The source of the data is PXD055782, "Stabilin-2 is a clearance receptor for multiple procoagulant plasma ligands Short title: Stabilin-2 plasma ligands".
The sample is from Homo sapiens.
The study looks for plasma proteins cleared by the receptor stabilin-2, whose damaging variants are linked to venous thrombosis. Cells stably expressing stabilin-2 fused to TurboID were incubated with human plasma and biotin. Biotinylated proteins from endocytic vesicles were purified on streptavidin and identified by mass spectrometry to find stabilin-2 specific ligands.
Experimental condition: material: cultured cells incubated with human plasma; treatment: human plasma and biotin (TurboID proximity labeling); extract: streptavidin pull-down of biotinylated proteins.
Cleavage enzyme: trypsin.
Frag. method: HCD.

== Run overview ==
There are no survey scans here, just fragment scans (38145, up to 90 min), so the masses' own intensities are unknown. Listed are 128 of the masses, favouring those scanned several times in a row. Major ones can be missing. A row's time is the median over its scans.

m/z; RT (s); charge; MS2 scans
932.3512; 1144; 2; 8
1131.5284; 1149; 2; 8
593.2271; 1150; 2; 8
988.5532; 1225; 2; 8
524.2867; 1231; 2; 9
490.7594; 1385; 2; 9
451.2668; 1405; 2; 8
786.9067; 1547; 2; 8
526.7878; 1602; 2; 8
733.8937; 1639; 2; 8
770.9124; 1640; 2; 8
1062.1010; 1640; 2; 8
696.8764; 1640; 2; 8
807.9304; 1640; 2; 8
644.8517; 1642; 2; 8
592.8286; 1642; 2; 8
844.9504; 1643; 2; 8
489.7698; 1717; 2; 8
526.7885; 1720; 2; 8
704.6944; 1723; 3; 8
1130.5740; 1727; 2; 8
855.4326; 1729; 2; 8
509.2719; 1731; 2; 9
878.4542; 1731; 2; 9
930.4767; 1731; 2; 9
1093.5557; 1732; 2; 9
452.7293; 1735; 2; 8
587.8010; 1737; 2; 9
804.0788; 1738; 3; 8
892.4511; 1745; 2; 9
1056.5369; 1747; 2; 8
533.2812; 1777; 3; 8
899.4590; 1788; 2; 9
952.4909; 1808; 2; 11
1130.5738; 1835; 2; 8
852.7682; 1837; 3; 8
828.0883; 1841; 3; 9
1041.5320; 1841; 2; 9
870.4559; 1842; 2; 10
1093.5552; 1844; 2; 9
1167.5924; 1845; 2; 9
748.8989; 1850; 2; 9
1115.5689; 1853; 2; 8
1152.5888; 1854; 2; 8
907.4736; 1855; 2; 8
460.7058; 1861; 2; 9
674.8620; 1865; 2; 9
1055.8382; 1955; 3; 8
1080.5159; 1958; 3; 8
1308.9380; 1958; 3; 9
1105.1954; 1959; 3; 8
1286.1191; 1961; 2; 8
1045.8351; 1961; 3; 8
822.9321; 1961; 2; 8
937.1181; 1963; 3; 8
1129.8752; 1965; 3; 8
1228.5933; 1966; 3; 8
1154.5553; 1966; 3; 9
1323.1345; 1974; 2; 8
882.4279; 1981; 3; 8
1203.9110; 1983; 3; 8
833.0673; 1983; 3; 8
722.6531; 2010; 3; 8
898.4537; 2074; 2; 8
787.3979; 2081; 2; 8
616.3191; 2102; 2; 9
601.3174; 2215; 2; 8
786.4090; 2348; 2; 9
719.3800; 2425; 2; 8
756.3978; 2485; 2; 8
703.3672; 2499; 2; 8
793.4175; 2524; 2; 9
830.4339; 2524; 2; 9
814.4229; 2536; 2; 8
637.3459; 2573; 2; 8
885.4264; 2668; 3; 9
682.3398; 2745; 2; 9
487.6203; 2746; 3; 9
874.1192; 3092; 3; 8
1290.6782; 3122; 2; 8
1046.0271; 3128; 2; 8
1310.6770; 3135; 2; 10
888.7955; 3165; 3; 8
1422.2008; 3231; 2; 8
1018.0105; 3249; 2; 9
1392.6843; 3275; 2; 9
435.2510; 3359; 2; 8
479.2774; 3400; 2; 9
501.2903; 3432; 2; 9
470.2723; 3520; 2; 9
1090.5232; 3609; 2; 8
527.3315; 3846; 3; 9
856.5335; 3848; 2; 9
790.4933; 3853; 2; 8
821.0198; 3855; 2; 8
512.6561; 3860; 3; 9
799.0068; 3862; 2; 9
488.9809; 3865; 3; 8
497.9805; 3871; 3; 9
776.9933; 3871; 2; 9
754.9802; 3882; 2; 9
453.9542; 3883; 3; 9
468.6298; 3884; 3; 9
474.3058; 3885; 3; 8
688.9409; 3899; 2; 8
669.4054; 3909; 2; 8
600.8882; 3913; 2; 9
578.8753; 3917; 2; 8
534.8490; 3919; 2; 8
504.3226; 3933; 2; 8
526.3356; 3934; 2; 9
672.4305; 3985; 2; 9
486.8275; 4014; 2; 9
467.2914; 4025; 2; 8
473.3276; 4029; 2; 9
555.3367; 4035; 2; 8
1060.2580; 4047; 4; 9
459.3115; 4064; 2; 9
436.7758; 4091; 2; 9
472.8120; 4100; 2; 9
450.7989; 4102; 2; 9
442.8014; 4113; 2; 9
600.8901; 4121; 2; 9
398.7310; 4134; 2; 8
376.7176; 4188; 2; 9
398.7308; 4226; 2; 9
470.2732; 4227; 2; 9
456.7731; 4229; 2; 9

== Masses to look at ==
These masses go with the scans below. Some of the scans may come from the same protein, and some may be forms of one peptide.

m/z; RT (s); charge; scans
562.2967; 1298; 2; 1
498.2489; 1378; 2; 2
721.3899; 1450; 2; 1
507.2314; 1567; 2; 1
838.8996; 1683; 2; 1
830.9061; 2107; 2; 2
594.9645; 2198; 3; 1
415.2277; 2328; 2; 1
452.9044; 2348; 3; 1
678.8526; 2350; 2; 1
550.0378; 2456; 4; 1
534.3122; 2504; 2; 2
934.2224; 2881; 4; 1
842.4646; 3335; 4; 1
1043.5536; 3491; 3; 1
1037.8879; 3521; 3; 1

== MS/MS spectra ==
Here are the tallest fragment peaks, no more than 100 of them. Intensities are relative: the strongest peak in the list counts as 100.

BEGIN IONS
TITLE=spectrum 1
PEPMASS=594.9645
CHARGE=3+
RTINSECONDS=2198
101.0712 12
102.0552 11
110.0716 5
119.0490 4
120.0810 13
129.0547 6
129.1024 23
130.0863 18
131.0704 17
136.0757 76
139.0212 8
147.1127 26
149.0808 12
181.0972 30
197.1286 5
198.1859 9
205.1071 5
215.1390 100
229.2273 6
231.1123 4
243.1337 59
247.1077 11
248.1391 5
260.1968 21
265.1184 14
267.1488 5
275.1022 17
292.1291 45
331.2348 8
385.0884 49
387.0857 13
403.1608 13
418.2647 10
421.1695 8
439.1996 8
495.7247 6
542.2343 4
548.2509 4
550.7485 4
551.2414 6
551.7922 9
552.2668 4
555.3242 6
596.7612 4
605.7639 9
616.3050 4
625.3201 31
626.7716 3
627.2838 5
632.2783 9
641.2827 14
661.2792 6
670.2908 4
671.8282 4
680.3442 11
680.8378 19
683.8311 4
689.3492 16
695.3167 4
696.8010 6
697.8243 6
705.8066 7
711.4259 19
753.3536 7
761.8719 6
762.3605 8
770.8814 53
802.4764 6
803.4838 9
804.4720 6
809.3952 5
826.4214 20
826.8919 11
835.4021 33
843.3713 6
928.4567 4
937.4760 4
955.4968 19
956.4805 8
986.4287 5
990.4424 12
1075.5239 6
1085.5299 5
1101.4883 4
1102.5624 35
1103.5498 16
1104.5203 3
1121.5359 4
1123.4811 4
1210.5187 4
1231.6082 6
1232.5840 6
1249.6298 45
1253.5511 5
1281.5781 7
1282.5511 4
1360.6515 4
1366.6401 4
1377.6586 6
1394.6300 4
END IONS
Assignments:
- y1 +K, 147.1127
- y2 +I, 260.1968
- y3 +A, 331.2348
- y4 +S, 418.2647
- y5 +H, 555.3242
- y6 +R, 711.4259
- y8 +ED, 955.4968
- y9 +F, 1102.5624
- y10 +F, 1249.6298
- y10²⁺, 625.3201
- y11²⁺ +Q, 689.3492
- y12²⁺ +Y, 770.8814
- y13²⁺ +E, 835.4021
- b2 +IE, 243.1337
- y1-H2O, 129.1024
- y1-NH3, 130.0863
- y9-NH3, 1085.5299
- y11-H2O²⁺, 680.3442
- y11-NH3²⁺, 680.8378
- y12-H2O²⁺, 761.8719
- y13-NH3²⁺, 826.8919
- a2, 215.1390
- internal YQ, 292.1291
- internal EYQ-H2O, 403.1608
- internal EYQ, 421.1695
- internal YQF, 439.1996
- Q immonium, 101.0712
- E immonium, 102.0552
- H immonium, 110.0716
- F immonium, 120.0810
- Y immonium, 136.0757
Hits:
  IEYQFFEDRHSAIK [confident]
From: UDP-glucose:glycoprotein glucosyltransferase 1 (UGGT1, Q9NYU2)

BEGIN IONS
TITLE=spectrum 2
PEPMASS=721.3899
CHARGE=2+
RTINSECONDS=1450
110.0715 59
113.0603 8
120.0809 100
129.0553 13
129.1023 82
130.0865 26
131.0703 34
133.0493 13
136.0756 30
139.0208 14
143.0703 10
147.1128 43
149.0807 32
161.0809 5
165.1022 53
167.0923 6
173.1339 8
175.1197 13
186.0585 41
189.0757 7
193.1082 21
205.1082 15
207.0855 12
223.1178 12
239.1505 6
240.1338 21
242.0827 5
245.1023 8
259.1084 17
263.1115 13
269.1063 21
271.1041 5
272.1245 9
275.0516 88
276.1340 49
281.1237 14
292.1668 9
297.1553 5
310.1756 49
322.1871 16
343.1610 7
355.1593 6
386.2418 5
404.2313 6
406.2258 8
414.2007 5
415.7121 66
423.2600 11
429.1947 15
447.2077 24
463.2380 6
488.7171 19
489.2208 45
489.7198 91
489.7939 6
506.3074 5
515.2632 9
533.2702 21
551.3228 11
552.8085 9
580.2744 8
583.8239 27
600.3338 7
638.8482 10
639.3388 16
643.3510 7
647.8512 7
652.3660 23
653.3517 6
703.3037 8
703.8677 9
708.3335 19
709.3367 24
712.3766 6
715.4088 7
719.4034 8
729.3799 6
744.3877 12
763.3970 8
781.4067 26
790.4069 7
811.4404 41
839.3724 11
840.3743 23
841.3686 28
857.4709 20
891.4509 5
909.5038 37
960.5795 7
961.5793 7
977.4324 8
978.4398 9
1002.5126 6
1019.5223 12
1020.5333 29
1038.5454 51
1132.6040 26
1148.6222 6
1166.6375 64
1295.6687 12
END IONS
Assignments:
- y1 +K, 147.1128
- y2 +Y, 310.1756
- y3 +L, 423.2600
- y5 +GA, 551.3228
- y6 +T, 652.3660
- y7 +E, 781.4067
- y8 +K, 909.5038
- y9 +E, 1038.5454
- y10 +K, 1166.6375
- y10²⁺, 583.8239
- y11²⁺ +Q, 647.8512
- b2 +FQ, 276.1340
- b3 +K, 404.2313
- b4 +E, 533.2702
- b6 +KE, 790.4069
- b7 +T, 891.4509
- b9 +GA, 1019.5223
- b10 +L, 1132.6040
- b11 +Y, 1295.6687
- y1-H2O, 129.1023
- y1-NH3, 130.0865
- y2-H2O, 292.1668
- y7-H2O, 763.3970
- y9-H2O, 1020.5333
- y10-H2O, 1148.6222
- y11-H2O²⁺, 638.8482
- b2-NH3, 259.1084
- b4-H2O, 515.2632
- b5-H2O, 643.3510
- b11-H2O²⁺, 639.3388
- p-H2O²⁺, 712.3766
- internal KEK, 386.2418
- F immonium, 120.0809
- Y immonium, 136.0756
Hits:
  FQKEKETGALYK [confident]
From: UDP-glucose:glycoprotein glucosyltransferase 1 (UGGT1, Q9NYU2)

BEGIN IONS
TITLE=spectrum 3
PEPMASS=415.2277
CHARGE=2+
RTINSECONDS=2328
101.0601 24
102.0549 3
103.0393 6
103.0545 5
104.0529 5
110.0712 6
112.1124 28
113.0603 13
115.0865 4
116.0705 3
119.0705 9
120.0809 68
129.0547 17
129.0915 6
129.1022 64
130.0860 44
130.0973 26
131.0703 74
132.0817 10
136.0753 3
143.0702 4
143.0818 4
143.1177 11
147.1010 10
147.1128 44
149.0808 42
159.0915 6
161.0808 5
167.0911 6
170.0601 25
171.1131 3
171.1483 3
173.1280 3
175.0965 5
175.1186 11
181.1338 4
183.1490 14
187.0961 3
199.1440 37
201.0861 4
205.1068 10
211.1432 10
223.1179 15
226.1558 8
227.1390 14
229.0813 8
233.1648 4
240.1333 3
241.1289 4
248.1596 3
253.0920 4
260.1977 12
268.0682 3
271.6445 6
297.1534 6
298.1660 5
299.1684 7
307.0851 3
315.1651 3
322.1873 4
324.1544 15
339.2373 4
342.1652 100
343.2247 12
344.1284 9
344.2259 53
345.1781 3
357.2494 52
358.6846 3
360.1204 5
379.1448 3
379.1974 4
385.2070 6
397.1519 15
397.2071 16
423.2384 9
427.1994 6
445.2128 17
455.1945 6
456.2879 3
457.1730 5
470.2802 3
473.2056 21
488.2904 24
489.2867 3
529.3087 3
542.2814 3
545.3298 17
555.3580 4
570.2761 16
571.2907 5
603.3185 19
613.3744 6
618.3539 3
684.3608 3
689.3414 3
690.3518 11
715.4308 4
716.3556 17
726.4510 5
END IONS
Assignments:
- y1 +K, 147.1128
- y2 +L, 260.1977
- y3 +P, 357.2494
- y4 +M, 488.2904
- y5 +D, 603.3185
- y6 +S, 690.3518
- b2 +(+26.02)-LS, 227.1390
- b3 +D, 342.1652
- b4 +M, 473.2056
- y1-H2O, 129.1022
- y1-NH3, 130.0860
- y3-H2O, 339.2373
- y4-H2O, 470.2802
- b3-H2O, 324.1544
- b4-H2O, 455.1945
- a1, 112.1124
- a2, 199.1440
- a4, 445.2128
- internal DMP, 344.1284
- M immonium, 104.0529
Hits:
  (+26.02)-LSDMPLK [probable]
From: UDP-glucose:glycoprotein glucosyltransferase 1 (UGGT1, Q9NYU2)

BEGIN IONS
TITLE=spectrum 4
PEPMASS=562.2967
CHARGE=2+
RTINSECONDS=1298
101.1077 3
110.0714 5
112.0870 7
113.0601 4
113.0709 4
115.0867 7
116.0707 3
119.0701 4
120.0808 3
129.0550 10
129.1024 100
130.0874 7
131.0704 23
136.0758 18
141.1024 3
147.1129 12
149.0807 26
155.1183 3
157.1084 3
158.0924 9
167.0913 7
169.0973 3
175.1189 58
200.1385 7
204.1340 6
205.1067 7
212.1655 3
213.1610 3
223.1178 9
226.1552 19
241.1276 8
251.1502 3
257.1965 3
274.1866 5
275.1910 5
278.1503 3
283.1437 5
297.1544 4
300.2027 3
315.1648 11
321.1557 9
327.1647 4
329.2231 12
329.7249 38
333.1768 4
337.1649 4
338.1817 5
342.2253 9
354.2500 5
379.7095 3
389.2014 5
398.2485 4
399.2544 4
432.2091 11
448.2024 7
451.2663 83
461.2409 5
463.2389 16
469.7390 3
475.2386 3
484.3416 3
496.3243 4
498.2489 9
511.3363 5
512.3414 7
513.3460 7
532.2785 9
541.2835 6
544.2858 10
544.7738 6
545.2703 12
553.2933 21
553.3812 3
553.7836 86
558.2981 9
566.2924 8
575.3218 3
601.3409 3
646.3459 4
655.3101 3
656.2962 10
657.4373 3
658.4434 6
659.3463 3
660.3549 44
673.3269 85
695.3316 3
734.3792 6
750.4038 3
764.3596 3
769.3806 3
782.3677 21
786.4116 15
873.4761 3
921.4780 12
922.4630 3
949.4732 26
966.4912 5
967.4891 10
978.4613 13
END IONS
Assignments:
- y1 +R, 175.1189
- y2 +Y, 338.1817
- y3 +I, 451.2663
- y4 +D, 566.2924
- y5 +E, 695.3316
- y6 +S, 782.3677
- y7²⁺ +R, 469.7390
- y8²⁺ +G, 498.2489
- b3 +KGR, 342.2253
- b5 +SE, 558.2981
- b6 +D, 673.3269
- b6²⁺, 337.1649
- b7 +I, 786.4116
- b8 +Y, 949.4732
- b8²⁺, 475.2386
- y1-H2O, 157.1084
- y1-NH3, 158.0924
- y2-NH3, 321.1557
- y6-H2O, 764.3596
- y8-NH3, 978.4613
- b2-NH3, 169.0973
- b6-H2O, 655.3101
- b6-NH3, 656.2962
- b7-NH3, 769.3806
- a1, 101.1077
- a8, 921.4780
- p-H2O²⁺, 553.2933
- p-NH3²⁺, 553.7836
- R-NH3 immonium, 112.0870
- Y immonium, 136.0758
Hits:
  KGRSEDIYR [confident]
From: UDP-glucose:glycoprotein glucosyltransferase 1 (UGGT1, Q9NYU2)

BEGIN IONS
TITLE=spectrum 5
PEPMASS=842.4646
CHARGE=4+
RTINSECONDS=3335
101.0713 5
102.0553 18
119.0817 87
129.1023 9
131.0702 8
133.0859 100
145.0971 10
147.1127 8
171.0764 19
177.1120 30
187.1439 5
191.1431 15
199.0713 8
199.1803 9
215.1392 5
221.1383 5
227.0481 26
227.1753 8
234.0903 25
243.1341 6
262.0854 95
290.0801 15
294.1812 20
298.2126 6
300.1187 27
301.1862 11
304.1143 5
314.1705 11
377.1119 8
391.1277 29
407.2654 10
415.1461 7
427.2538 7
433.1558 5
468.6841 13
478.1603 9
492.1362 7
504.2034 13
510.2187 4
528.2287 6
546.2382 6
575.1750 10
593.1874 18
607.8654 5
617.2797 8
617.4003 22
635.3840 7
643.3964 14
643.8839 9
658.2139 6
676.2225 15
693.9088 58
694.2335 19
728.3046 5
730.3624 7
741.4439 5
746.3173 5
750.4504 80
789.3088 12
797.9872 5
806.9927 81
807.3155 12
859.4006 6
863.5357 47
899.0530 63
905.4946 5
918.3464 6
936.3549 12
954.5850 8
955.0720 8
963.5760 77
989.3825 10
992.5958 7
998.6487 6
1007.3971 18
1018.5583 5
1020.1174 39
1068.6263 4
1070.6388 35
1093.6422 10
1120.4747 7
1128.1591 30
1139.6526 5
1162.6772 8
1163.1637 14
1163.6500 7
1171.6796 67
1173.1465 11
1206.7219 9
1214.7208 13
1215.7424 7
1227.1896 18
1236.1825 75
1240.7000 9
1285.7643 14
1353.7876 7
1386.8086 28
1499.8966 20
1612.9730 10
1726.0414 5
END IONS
Assignments: -
Hits: no reliable match

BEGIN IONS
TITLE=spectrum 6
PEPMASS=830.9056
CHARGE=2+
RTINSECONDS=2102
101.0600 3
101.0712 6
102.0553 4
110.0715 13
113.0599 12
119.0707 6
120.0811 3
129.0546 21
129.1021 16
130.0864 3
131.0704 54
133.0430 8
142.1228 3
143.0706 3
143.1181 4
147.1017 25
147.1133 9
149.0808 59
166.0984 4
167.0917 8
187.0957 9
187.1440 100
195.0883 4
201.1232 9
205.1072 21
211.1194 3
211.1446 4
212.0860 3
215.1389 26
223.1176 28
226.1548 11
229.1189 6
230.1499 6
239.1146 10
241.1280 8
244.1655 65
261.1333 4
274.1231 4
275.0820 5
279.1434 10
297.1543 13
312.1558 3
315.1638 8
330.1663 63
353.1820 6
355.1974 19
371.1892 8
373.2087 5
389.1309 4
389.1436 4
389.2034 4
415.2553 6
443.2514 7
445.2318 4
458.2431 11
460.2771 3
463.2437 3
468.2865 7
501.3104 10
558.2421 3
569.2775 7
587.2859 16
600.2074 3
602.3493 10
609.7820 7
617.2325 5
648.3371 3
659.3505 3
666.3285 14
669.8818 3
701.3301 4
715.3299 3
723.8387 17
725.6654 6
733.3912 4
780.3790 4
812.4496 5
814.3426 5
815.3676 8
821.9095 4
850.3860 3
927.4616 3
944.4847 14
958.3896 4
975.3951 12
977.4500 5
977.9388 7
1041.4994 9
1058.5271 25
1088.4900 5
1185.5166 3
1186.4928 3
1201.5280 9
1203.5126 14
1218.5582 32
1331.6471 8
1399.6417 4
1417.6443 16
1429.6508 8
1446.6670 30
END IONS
Assignments:
- y1 +K, 147.1133
- y2 +P, 244.1655
- y3 +E, 373.2087
- y4 +K, 501.3104
- y5 +T, 602.3493
- y6 +M, 733.3912
- y8 +NP, 944.4847
- y9 +N, 1058.5271
- y10 +C(+57.02), 1218.5582
- y10²⁺, 609.7820
- y11 +L, 1331.6471
- y11²⁺, 666.3285
- y12 +D, 1446.6670
- y12²⁺, 723.8387
- y13²⁺ +I, 780.3790
- b2 +TI, 215.1389
- b3 +D, 330.1663
- b4 +L, 443.2514
- b12, 1417.6443
- y1-H2O, 129.1021
- y1-NH3, 130.0864
- y2-H2O, 226.1548
- y3-H2O, 355.1974
- y8-NH3, 927.4616
- y9-NH3, 1041.4994
- y10-NH3, 1201.5280
- y12-NH3, 1429.6508
- y12-NH3²⁺, 715.3299
- b3-H2O, 312.1558
- b7-NH3, 814.3426
- b12-H2O, 1399.6417
- a2, 187.1440
- a4, 415.2553
- p-H2O²⁺, 821.9095
- internal ID-CO, 201.1232
- internal ID, 229.1189
- internal TK, 230.1499
- internal LC(+57.02), 274.1231
- internal C(+57.02)N, 275.0820
- internal PMTK, 458.2431
- internal PMTKE, 587.2859
- E immonium, 102.0553
- C(cam) immonium, 133.0430
Hits:
  TIDLC(+57.02)NNPMTKEPK [confident]
From: UDP-glucose:glycoprotein glucosyltransferase 1 (UGGT1, Q9NYU2)

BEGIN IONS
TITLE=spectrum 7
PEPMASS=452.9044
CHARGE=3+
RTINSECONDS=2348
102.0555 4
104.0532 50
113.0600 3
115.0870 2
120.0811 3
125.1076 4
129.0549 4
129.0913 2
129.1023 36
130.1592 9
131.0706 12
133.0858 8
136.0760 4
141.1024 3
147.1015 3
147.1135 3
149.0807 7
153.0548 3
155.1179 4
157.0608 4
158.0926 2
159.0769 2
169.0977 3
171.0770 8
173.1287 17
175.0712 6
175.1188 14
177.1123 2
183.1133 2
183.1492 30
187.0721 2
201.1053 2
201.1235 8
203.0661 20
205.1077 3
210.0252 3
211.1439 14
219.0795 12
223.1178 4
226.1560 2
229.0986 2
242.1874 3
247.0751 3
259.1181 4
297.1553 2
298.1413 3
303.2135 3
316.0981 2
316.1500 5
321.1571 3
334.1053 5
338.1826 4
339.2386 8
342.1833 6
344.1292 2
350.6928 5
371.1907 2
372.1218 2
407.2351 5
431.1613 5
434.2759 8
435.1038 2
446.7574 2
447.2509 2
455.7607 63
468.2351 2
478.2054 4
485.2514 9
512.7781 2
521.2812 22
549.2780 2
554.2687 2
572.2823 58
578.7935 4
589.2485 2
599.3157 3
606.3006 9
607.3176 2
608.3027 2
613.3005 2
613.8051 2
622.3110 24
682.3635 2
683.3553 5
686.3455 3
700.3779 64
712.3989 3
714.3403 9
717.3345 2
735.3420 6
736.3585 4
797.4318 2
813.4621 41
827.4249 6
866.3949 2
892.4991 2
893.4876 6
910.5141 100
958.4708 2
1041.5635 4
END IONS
Assignments:
- y1 +R, 175.1188
- y2 +Y, 338.1826
- y3 +F, 485.2514
- y4 +S, 572.2823
- y5 +K, 700.3779
- y5²⁺, 350.6928
- y6 +L, 813.4621
- y6²⁺, 407.2351
- y7 +P, 910.5141
- y7²⁺, 455.7607
- y8 +M, 1041.5635
- y8²⁺, 521.2812
- y9²⁺ +D, 578.7935
- y10²⁺ +S, 622.3110
- b2 +LS, 201.1235
- b3 +D, 316.1500
- y1-NH3, 158.0926
- y2-NH3, 321.1571
- y4-H2O, 554.2687
- y5-H2O, 682.3635
- y5-NH3, 683.3553
- y5-NH3²⁺, 342.1833
- y7-H2O, 892.4991
- y7-NH3, 893.4876
- y7-H2O²⁺, 446.7574
- y7-NH3²⁺, 447.2509
- y10-H2O²⁺, 613.3005
- b2-H2O, 183.1133
- b3-H2O, 298.1413
- a2, 173.1287
- internal SD-CO, 175.0712
- internal PL-CO, 183.1492
- internal MP-CO, 201.1053
- internal SD, 203.0661
- internal PL, 211.1439
- internal DM-CO, 219.0795
- internal MP, 229.0986
- internal LK, 242.1874
- internal DM, 247.0751
- internal SDM-H2O, 316.0981
- internal SDM, 334.1053
- internal PLK, 339.2386
- internal DMP, 344.1292
- internal SDMP, 431.1613
- M immonium, 104.0532
- F immonium, 120.0811
- Y immonium, 136.0760
- y10-H2O²⁺ M+1, 613.8051
Hits:
  LSDMPLKSFYR [confident]
From: UDP-glucose:glycoprotein glucosyltransferase 1 (UGGT1, Q9NYU2)

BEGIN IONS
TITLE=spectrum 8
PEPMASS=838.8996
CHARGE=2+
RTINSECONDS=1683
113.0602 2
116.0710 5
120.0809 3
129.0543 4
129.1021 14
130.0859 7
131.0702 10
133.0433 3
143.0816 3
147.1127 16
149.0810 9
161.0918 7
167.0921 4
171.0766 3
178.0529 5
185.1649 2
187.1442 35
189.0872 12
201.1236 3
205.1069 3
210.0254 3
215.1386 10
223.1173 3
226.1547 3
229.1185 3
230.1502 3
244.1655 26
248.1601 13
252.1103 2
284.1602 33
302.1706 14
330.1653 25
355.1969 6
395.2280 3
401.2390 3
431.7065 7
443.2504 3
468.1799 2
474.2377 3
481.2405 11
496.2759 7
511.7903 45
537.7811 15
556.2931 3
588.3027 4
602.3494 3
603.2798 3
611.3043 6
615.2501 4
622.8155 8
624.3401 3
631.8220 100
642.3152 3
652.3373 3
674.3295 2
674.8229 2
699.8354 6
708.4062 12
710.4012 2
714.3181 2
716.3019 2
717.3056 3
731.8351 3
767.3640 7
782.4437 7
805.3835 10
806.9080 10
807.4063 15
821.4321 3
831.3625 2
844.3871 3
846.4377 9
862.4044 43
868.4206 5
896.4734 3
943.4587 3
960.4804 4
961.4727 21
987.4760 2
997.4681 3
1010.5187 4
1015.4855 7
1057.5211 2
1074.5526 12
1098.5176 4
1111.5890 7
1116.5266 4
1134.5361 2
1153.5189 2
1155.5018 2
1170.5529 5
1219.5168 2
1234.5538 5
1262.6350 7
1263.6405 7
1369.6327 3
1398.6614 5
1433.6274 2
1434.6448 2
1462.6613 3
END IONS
Compared with scan 6, this peptide measures about 15.99 Da heavier. The peaks in common include that scan's b2, b3, b4, y1, y2 and y5. Shifted by that mass, divided by the ion's charge: scan 6's b12 to 1433.6274, y8 to 960.4804, y10 to 1234.5538, y12 to 1462.6613, y12²⁺ to 731.8351.
Assignments:
- y1 +K, 147.1127
- y2 +P, 244.1655
- y5 +TKE, 602.3494
- y7 +PM(+15.99), 846.4377
- y8 +N, 960.4804
- y10 +C(+57.02)N, 1234.5538
- y12 +DL, 1462.6613
- y12²⁺, 731.8351
- b2 +TI, 215.1386
- b3 +D, 330.1653
- b4 +L, 443.2504
- b5 +C(+57.02), 603.2798
- b7 +NN, 831.3625
- b12, 1433.6274
- y1-H2O, 129.1021
- y1-NH3, 130.0859
- y2-H2O, 226.1547
- y3-H2O, 355.1969
- y7-CH4SO, 782.4437
- y8-NH3, 943.4587
- y9-CH4SO, 1010.5187
- y10-CH4SO, 1170.5529
- y12-CH4SO, 1398.6614
- y12-CH4SO²⁺, 699.8354
- b12-CH4SO, 1369.6327
- a2, 187.1442
- a3, 302.1706
- p-CH4SO²⁺, 806.9080
- internal PM(+15.99)TK, 474.2377
- C(cam) immonium, 133.0433
- p-CH4SO²⁺ M+1, 807.4063
Hits:
  TIDLC(+57.02)NNPM(+15.99)TKEPK [confident]
From: UDP-glucose:glycoprotein glucosyltransferase 1 (UGGT1, Q9NYU2)

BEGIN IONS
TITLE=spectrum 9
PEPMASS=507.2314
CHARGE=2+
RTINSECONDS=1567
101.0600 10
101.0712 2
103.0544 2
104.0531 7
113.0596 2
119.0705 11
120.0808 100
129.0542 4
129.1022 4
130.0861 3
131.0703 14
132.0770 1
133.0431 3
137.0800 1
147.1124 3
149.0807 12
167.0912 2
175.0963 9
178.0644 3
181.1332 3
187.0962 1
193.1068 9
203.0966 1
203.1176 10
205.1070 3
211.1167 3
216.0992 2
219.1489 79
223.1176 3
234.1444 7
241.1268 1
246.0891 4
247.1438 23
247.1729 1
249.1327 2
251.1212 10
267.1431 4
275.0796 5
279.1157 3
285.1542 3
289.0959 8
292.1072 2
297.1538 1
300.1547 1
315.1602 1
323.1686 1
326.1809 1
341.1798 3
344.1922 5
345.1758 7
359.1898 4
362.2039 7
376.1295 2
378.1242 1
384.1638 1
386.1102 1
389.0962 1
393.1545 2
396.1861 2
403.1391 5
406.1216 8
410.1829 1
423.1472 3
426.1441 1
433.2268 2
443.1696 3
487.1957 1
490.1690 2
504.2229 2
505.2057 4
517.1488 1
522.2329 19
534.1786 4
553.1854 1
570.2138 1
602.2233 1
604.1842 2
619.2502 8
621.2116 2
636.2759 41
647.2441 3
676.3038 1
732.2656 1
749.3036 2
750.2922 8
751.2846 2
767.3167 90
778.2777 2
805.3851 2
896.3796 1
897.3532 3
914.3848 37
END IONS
Assignments:
- y1 +K, 147.1124
- y2 +S, 234.1444
- y3 +Q, 362.2039
- y4 +C(+57.02), 522.2329
- y5 +N, 636.2759
- y6 +M, 767.3167
- y6²⁺, 384.1638
- y7 +F, 914.3848
- b2 +VF, 247.1438
- y1-H2O, 129.1022
- y1-NH3, 130.0861
- y3-H2O, 344.1922
- y3-NH3, 345.1758
- y4-H2O, 504.2229
- y4-NH3, 505.2057
- y5-NH3, 619.2502
- y6-H2O, 749.3036
- y6-NH3, 750.2922
- y7-H2O, 896.3796
- y7-NH3, 897.3532
- a2, 219.1489
- internal QS, 216.0992
- internal MN, 246.0891
- internal FM-CO, 251.1212
- internal NC(+57.02), 275.0796
- internal FM, 279.1157
- internal C(+57.02)Q, 289.0959
- internal C(+57.02)QS, 376.1295
- internal NC(+57.02)Q, 403.1391
- internal MNC(+57.02), 406.1216
- internal NC(+57.02)QS, 490.1690
- internal MNC(+57.02)Q, 534.1786
- internal FMNC(+57.02), 553.1854
- Q immonium, 101.0712
- M immonium, 104.0531
- F immonium, 120.0808
- C(cam) immonium, 133.0431
Hits:
  VFMNC(+57.02)QSK [confident]
From: UDP-glucose:glycoprotein glucosyltransferase 1 (UGGT1, Q9NYU2)

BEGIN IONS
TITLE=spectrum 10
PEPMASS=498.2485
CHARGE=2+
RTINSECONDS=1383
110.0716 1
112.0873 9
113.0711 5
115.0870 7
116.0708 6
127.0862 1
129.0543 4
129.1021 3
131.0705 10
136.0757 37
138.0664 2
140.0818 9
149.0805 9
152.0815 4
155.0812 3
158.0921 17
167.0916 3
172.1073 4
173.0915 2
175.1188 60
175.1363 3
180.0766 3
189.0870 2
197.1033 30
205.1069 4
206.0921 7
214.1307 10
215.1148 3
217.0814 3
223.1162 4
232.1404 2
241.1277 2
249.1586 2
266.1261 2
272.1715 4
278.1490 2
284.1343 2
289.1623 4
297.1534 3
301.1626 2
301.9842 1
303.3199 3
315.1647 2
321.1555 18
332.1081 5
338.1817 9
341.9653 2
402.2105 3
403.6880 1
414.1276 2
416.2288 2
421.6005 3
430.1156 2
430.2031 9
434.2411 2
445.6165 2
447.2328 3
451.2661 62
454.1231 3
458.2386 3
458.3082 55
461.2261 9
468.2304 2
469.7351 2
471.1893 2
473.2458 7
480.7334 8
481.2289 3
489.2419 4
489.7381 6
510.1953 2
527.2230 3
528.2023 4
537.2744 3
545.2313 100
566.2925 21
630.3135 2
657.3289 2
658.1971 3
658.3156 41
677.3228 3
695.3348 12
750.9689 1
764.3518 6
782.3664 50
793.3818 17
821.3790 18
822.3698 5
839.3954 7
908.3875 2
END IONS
Compared with scan 4, this peptide measures about 128.10 Da lighter. The peaks in common include that scan's y1, y2, y3, y4, y5, y6 and y7²⁺. Shifted by that mass: that scan's b3 to 214.1307 (b2 here), b5 to 430.2031 (b4 here), b6 to 545.2313 (b5 here), b7 to 658.3156 (b6 here), b8 to 821.3790 (b7 here).
Assignments:
- y1 +R, 175.1188
- y2 +Y, 338.1817
- y3 +I, 451.2661
- y4 +D, 566.2925
- y5 +E, 695.3348
- y6 +S, 782.3664
- y7²⁺ +R, 469.7351
- b2 +GR, 214.1307
- b3 +S, 301.1626
- b4 +E, 430.2031
- b5 +D, 545.2313
- b6 +I, 658.3156
- b7 +Y, 821.3790
- y1-NH3, 158.0921
- y2-NH3, 321.1555
- y3-NH3, 434.2411
- y5-H2O, 677.3228
- y6-H2O, 764.3518
- y7-NH3²⁺, 461.2261
- b2-NH3, 197.1033
- b3-NH3, 284.1343
- b5-H2O, 527.2230
- b5-NH3, 528.2023
- a4, 402.2105
- a7, 793.3818
- p-H2O²⁺, 489.2419
- p-NH3²⁺, 489.7381
- internal SE-CO, 189.0870
- internal SE, 217.0814
- internal SED, 332.1081
- R-NH3 immonium, 112.0873
- Y immonium, 136.0757
Hits:
  GRSEDIYR [confident]
From: UDP-glucose:glycoprotein glucosyltransferase 1 (UGGT1, Q9NYU2)

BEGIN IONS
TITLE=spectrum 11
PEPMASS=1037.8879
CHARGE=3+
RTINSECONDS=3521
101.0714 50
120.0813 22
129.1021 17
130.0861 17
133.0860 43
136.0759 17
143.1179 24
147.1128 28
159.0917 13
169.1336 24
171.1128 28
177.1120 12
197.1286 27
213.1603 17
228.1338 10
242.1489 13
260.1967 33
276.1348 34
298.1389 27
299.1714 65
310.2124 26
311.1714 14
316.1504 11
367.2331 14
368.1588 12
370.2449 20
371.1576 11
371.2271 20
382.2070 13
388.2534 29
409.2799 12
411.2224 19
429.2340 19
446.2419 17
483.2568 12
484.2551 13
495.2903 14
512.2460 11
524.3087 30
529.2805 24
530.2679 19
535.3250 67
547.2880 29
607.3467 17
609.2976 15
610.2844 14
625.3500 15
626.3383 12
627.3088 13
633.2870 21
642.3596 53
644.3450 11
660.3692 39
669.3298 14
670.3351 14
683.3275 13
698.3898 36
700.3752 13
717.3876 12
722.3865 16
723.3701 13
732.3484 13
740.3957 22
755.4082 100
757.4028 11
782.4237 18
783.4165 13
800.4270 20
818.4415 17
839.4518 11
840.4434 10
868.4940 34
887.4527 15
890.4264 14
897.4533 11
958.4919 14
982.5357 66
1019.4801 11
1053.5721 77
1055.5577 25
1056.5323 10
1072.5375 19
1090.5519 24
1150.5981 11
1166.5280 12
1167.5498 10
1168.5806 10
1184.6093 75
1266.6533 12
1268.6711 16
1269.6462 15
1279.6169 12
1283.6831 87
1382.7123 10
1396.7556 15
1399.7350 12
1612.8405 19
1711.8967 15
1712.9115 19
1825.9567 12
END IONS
Assignments:
- y1 +K, 147.1128
- y2 +L, 260.1967
- y3 +Q, 388.2534
- y4 +F, 535.3250
- y5 +Y, 698.3898
- y6 +G, 755.4082
- y7 +L, 868.4940
- y8 +N, 982.5357
- y9 +A, 1053.5721
- y10 +M, 1184.6093
- y11 +V, 1283.6831
- y12 +I, 1396.7556
- y14 +DT, 1612.8405
- y15 +V, 1711.8967
- b2 +GL, 171.1128
- b3 +Q, 299.1714
- b4 +F, 446.2419
- b5 +T, 547.2880
- b6 +L, 660.3692
- b7 +G, 717.3876
- b8 +T, 818.4415
- b11 +SAN, 1090.5519
- y1-H2O, 129.1021
- y1-NH3, 130.0861
- y3-H2O, 370.2449
- y3-NH3, 371.2271
- y8-NH3²⁺, 483.2568
- y11-NH3, 1266.6533
- b5-H2O, 529.2805
- b6-H2O, 642.3596
- b8-H2O, 800.4270
- b10-H2O, 958.4919
- b11-H2O, 1072.5375
- b13-H2O, 1268.6711
- b13-NH3, 1269.6462
- a2, 143.1179
- internal PV-CO, 169.1336
- internal PV, 197.1286
- internal VI, 213.1603
- internal NL, 228.1338
- internal LQ, 242.1489
- internal QF, 276.1348
- internal VDT-H2O, 298.1389
- internal PVI, 310.2124
- internal NPV, 311.1714
- internal VDT, 316.1504
- internal GYF, 368.1588
- internal ANPV, 382.2070
- internal PVIV, 409.2799
- internal IVDT, 429.2340
- internal PVIVD, 524.3087
- Q immonium, 101.0714
- F immonium, 120.0813
- Y immonium, 136.0759
- y15 M+1, 1712.9115
Hits:
  GLQFTLGTSANPVIVDTIVMANLGYFQLK as its M+1 isotope [confident]
From: UDP-glucose:glycoprotein glucosyltransferase 1 (UGGT1, Q9NYU2)

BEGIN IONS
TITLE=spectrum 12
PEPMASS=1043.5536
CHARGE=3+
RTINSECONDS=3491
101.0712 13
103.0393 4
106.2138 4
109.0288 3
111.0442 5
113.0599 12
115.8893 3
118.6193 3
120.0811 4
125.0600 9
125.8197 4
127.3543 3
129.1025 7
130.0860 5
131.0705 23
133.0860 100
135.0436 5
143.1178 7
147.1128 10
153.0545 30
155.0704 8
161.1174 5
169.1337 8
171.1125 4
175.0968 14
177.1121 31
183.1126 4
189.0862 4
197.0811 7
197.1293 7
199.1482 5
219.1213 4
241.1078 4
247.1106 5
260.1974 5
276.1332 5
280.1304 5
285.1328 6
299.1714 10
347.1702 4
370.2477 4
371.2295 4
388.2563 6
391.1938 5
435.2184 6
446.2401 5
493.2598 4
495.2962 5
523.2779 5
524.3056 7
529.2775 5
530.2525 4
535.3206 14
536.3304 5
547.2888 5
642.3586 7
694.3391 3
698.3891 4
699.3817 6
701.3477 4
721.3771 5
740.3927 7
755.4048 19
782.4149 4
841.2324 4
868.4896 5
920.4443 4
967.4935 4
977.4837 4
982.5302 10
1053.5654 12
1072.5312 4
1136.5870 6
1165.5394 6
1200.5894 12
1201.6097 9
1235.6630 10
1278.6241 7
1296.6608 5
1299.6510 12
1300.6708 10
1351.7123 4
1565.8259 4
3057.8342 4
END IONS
Assignments:
- y1 +K, 147.1128
- y2 +L, 260.1974
- y3 +Q, 388.2563
- y4 +F, 535.3206
- y5 +Y, 698.3891
- y6 +G, 755.4048
- y7 +L, 868.4896
- y8 +N, 982.5302
- y9 +A, 1053.5654
- y10 +M(+15.99), 1200.5894
- y11 +V, 1299.6510
- b2 +GL, 171.1125
- b3 +Q, 299.1714
- b4 +F, 446.2401
- b5 +T, 547.2888
- y1-H2O, 129.1025
- y1-NH3, 130.0860
- y3-NH3, 371.2295
- b5-H2O, 529.2775
- b5-NH3, 530.2525
- b6-H2O, 642.3586
- b7-H2O, 699.3817
- b11-H2O, 1072.5312
- a2, 143.1178
- internal PVIVD, 524.3056
- Q immonium, 101.0712
- F immonium, 120.0811
Hits:
  GLQFTLGTSANPVIVDTIVM(+15.99)ANLGYFQLK as its M+2 isotope [likely]
  GLQFTLGTSAN(+0.98)PVIVDTIVM(+15.99)ANLGYFQLK as its M+1 isotope [unlikely]
From: UDP-glucose:glycoprotein glucosyltransferase 1 (UGGT1, Q9NYU2)

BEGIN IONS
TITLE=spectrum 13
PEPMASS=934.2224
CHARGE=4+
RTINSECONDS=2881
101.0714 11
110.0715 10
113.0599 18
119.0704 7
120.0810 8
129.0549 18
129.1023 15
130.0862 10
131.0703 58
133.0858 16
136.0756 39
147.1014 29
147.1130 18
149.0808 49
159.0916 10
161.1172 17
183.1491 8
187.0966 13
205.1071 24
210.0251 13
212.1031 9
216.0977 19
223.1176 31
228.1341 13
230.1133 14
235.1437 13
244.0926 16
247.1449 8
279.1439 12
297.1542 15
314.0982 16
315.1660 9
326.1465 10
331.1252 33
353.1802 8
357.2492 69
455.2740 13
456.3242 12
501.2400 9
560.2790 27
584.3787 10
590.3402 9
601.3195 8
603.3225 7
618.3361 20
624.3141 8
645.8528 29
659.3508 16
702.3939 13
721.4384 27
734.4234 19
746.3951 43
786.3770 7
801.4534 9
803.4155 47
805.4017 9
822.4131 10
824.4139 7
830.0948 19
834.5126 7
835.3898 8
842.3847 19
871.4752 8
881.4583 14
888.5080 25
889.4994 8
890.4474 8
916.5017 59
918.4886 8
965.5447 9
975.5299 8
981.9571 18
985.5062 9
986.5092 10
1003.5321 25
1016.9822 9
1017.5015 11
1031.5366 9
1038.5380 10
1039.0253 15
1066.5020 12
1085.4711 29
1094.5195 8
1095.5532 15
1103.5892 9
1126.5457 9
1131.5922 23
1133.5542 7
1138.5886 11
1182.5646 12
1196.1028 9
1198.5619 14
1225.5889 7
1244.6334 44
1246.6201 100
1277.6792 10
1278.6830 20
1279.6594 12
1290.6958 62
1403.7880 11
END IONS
Assignments:
- y1 +K, 147.1130
- y3 +PI, 357.2492
- y4 +V, 456.3242
- y5 +Q, 584.3787
- y6 +H, 721.4384
- y7 +I, 834.5126
- y11, 1290.6958
- y11²⁺, 645.8528
- y12 +L, 1403.7880
- y12²⁺, 702.3939
- y15²⁺ +DQD, 881.4583
- y18²⁺ +SNL, 1038.5380
- y20²⁺ +SL, 1138.5886
- y21²⁺ +N(+0.98), 1196.1028
- y22²⁺ +P, 1244.6334
- y22³⁺, 830.0948
- b4, 455.2740
- b5 +Y, 618.3361
- b6 +Q, 746.3951
- b7 +G, 803.4155
- b8 +L, 916.5017
- b9 +S, 1003.5321
- b10 +Q, 1131.5922
- b11 +D, 1246.6201
- b30³⁺, 1126.5457
- y1-H2O, 129.1023
- y1-NH3, 130.0862
- b9-NH3, 986.5092
- a5, 590.3402
- a8, 888.5080
- internal PN, 212.1031
- internal SQ, 216.0977
- internal NL, 228.1341
- internal QD, 244.0926
- internal LSN-H2O, 297.1542
- internal LSN, 315.1660
- internal PNN, 326.1465
- internal SQD, 331.1252
- Q immonium, 101.0714
- H immonium, 110.0715
- Y immonium, 136.0756
Hits:
  LRGQYQGLSQDPN(+0.98)SLSNLDQDLPNNMIHQVPIK [possible]
  LRGQYQGLSQDPNSLSN(+0.98)LDQDLPNNMIHQVPIK [possible]
From: UDP-glucose:glycoprotein glucosyltransferase 1 (UGGT1, Q9NYU2)

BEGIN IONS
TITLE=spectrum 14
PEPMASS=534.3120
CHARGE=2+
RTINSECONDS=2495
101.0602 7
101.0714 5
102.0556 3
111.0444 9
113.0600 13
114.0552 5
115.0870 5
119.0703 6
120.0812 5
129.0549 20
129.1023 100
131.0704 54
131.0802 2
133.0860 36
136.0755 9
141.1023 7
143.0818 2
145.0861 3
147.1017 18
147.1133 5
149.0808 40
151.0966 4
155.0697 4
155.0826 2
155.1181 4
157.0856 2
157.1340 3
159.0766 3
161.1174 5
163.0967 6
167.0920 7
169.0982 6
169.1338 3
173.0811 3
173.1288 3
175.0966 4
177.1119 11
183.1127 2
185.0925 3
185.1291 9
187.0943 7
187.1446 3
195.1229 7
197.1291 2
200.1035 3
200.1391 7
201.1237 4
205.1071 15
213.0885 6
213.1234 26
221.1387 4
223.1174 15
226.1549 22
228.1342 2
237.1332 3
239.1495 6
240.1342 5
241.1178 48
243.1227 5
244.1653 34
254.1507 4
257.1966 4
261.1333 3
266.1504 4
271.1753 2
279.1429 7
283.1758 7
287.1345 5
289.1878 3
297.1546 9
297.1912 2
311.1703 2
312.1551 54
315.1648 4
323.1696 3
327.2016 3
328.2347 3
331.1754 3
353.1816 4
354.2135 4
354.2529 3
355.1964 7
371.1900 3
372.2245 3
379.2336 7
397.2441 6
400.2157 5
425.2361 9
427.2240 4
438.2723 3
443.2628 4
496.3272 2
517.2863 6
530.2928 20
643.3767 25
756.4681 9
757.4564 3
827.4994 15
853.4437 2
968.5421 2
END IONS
Assignments:
- y1 +K, 147.1133
- y2 +P, 244.1653
- y3 +Q, 372.2245
- y4 +A, 443.2628
- y5 +S, 530.2928
- y6 +L, 643.3767
- y7 +L, 756.4681
- y8 +A, 827.4994
- b2 +(+26.02)-VD, 241.1178
- b3 +A, 312.1551
- b4 +L, 425.2361
- y1-H2O, 129.1023
- y2-H2O, 226.1549
- y3-H2O, 354.2135
- y3-NH3, 355.1964
- a2, 213.1234
- a4, 397.2441
- internal SAQ, 287.1345
- internal AQP, 297.1546
- internal LSAQ, 400.2157
- Q immonium, 101.0714
Hits:
  (+26.02)-VDALLSAQPK [likely]
From: UDP-glucose:glycoprotein glucosyltransferase 1 (UGGT1, Q9NYU2), if the peptide is right

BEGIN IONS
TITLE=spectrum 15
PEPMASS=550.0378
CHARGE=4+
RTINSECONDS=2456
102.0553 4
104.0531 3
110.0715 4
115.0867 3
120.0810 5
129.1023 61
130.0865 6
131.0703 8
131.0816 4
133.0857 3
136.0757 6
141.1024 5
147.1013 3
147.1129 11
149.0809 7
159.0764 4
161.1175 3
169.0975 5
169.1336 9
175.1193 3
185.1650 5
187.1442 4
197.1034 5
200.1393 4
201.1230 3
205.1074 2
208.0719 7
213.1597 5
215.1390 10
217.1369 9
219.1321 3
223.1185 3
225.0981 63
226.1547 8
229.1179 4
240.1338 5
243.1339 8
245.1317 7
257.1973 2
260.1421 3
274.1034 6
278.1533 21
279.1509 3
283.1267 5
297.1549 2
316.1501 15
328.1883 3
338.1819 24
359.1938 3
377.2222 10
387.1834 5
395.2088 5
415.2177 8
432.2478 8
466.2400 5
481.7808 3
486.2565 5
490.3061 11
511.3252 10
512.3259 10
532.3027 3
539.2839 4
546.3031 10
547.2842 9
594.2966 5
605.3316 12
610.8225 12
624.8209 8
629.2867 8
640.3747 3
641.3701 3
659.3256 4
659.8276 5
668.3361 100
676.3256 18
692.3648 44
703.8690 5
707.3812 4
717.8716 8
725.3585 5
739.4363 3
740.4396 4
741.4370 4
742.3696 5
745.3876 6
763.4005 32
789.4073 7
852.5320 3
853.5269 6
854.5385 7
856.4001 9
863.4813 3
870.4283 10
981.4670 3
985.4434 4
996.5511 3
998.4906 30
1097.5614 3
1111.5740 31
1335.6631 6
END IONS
Assignments:
- y1 +K, 147.1129
- y2 +M, 278.1533
- y3 +V, 377.2222
- y4 +L, 490.3061
- y5 +D, 605.3316
- y6 +S, 692.3648
- y7 +A, 763.4005
- b2 +SH, 225.0981
- b3 +I, 338.1819
- b4 +Q, 466.2400
- b5 +Q, 594.2966
- b6 +L, 707.3812
- b7 +R, 863.4813
- b7²⁺, 432.2478
- b8²⁺ +V, 481.7808
- b9²⁺ +E, 546.3031
- b10²⁺ +E, 610.8225
- b11 +D, 1335.6631
- b11²⁺, 668.3361
- b12²⁺ +V, 717.8716
- y1-H2O, 129.1023
- y1-NH3, 130.0865
- y2-H2O, 260.1421
- y7-H2O, 745.3876
- b11-H2O²⁺, 659.3256
- b11-NH3²⁺, 659.8276
- a2, 197.1034
- internal AS-CO, 131.0816
- internal AS, 159.0764
- internal LV-CO, 185.1650
- internal VE-CO, 201.1230
- internal LV, 213.1597
- internal VE, 229.1179
- internal ASD, 274.1034
- internal SDL, 316.1501
- internal DLV, 328.1883
- internal SDLV, 415.2177
- E immonium, 102.0553
- M immonium, 104.0531
- H immonium, 110.0715
Hits:
  SHIQQLRVEEDVASDLVMK [confident]
From: UDP-glucose:glycoprotein glucosyltransferase 1 (UGGT1, Q9NYU2)

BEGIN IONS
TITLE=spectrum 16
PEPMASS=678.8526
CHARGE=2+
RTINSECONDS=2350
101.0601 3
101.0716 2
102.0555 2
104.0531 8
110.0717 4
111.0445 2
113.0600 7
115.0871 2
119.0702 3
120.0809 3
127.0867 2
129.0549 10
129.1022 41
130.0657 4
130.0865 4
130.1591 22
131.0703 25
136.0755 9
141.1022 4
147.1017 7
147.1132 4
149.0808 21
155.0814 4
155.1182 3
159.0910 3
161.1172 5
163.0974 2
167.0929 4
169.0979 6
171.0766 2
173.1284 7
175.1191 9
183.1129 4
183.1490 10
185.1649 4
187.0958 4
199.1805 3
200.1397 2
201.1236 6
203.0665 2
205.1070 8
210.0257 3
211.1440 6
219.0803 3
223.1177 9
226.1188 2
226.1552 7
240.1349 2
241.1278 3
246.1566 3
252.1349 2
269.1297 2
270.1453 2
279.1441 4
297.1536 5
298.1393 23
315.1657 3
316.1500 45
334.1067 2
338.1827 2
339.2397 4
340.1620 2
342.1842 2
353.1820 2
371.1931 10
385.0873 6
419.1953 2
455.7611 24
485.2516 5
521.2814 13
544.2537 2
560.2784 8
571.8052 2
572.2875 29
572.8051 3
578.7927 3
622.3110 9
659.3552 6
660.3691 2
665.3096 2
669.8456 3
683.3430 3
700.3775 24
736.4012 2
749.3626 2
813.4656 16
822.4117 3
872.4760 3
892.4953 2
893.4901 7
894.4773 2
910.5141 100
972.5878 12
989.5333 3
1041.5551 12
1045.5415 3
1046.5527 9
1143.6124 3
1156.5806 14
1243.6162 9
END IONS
The same neutral mass as scan 7, in a different charge state and at about the same time. Shared peaks include scan 7's y5, y6, y7, y7²⁺, y8, y8²⁺, y9²⁺ and y10²⁺.
Assignments:
- y1 +R, 175.1191
- y2 +Y, 338.1827
- y3 +F, 485.2516
- y4 +S, 572.2875
- y5 +K, 700.3775
- y6 +L, 813.4656
- y7 +P, 910.5141
- y7²⁺, 455.7611
- y8 +M, 1041.5551
- y8²⁺, 521.2814
- y9 +D, 1156.5806
- y9²⁺, 578.7927
- y10 +S, 1243.6162
- y10²⁺, 622.3110
- b2 +LS, 201.1236
- b3 +D, 316.1500
- y7-NH3, 893.4901
- b2-H2O, 183.1129
- b3-H2O, 298.1393
- a2, 173.1284
- p-H2O²⁺, 669.8456
- internal PL-CO, 183.1490
- internal SD, 203.0665
- internal PL, 211.1440
- internal SDM, 334.1067
- internal PLK, 339.2397
- internal MPL, 342.1842
- internal PLKSFY, 736.4012
- M immonium, 104.0531
- F immonium, 120.0809
- Y immonium, 136.0755
Hits:
  LSDMPLKSFYR [confident]
From: UDP-glucose:glycoprotein glucosyltransferase 1 (UGGT1, Q9NYU2)

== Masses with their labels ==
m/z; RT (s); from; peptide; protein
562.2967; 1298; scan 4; KGRSEDIYR; UGGT1
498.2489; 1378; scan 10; GRSEDIYR; UGGT1
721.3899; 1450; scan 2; FQKEKETGALYK; UGGT1
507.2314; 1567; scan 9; VFMNC(+57.02)QSK; UGGT1
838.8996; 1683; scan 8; TIDLC(+57.02)NNPM(+15.99)TKEPK; UGGT1
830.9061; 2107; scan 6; TIDLC(+57.02)NNPMTKEPK; UGGT1
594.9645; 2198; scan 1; IEYQFFEDRHSAIK; UGGT1
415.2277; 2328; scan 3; (+26.02)-LSDMPLK; UGGT1
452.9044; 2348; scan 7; LSDMPLKSFYR; UGGT1
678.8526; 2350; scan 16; LSDMPLKSFYR; UGGT1
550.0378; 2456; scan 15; SHIQQLRVEEDVASDLVMK; UGGT1
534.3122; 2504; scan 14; (+26.02)-VDALLSAQPK (uncertain); UGGT1, if the peptide is right
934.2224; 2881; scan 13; LRGQYQGLSQDPN(+0.98)SLSNLDQDLPNNMIHQVPIK (site uncertain); UGGT1
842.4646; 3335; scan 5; unknown; -
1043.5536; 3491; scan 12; GLQFTLGTSANPVIVDTIVM(+15.99)ANLGYFQLK as its M+2 isotope (uncertain); UGGT1
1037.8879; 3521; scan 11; GLQFTLGTSANPVIVDTIVMANLGYFQLK as its M+1 isotope; UGGT1

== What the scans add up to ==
- Scans 1, 2, 3, 4, 6, 7, 8, 9, 10, 11, 12, 13, 15 and 16: 11 peptides of UDP-glucose:glycoprotein glucosyltransferase 1 (UGGT1, Q9NYU2). These scans cover residues 931-949, 964-977, 1020-1038, 1129-1157, 1169-1177, 1434-1466, 1489-1502 and 1527-1538 of its 1555 residues. Scan 14 may belong here too.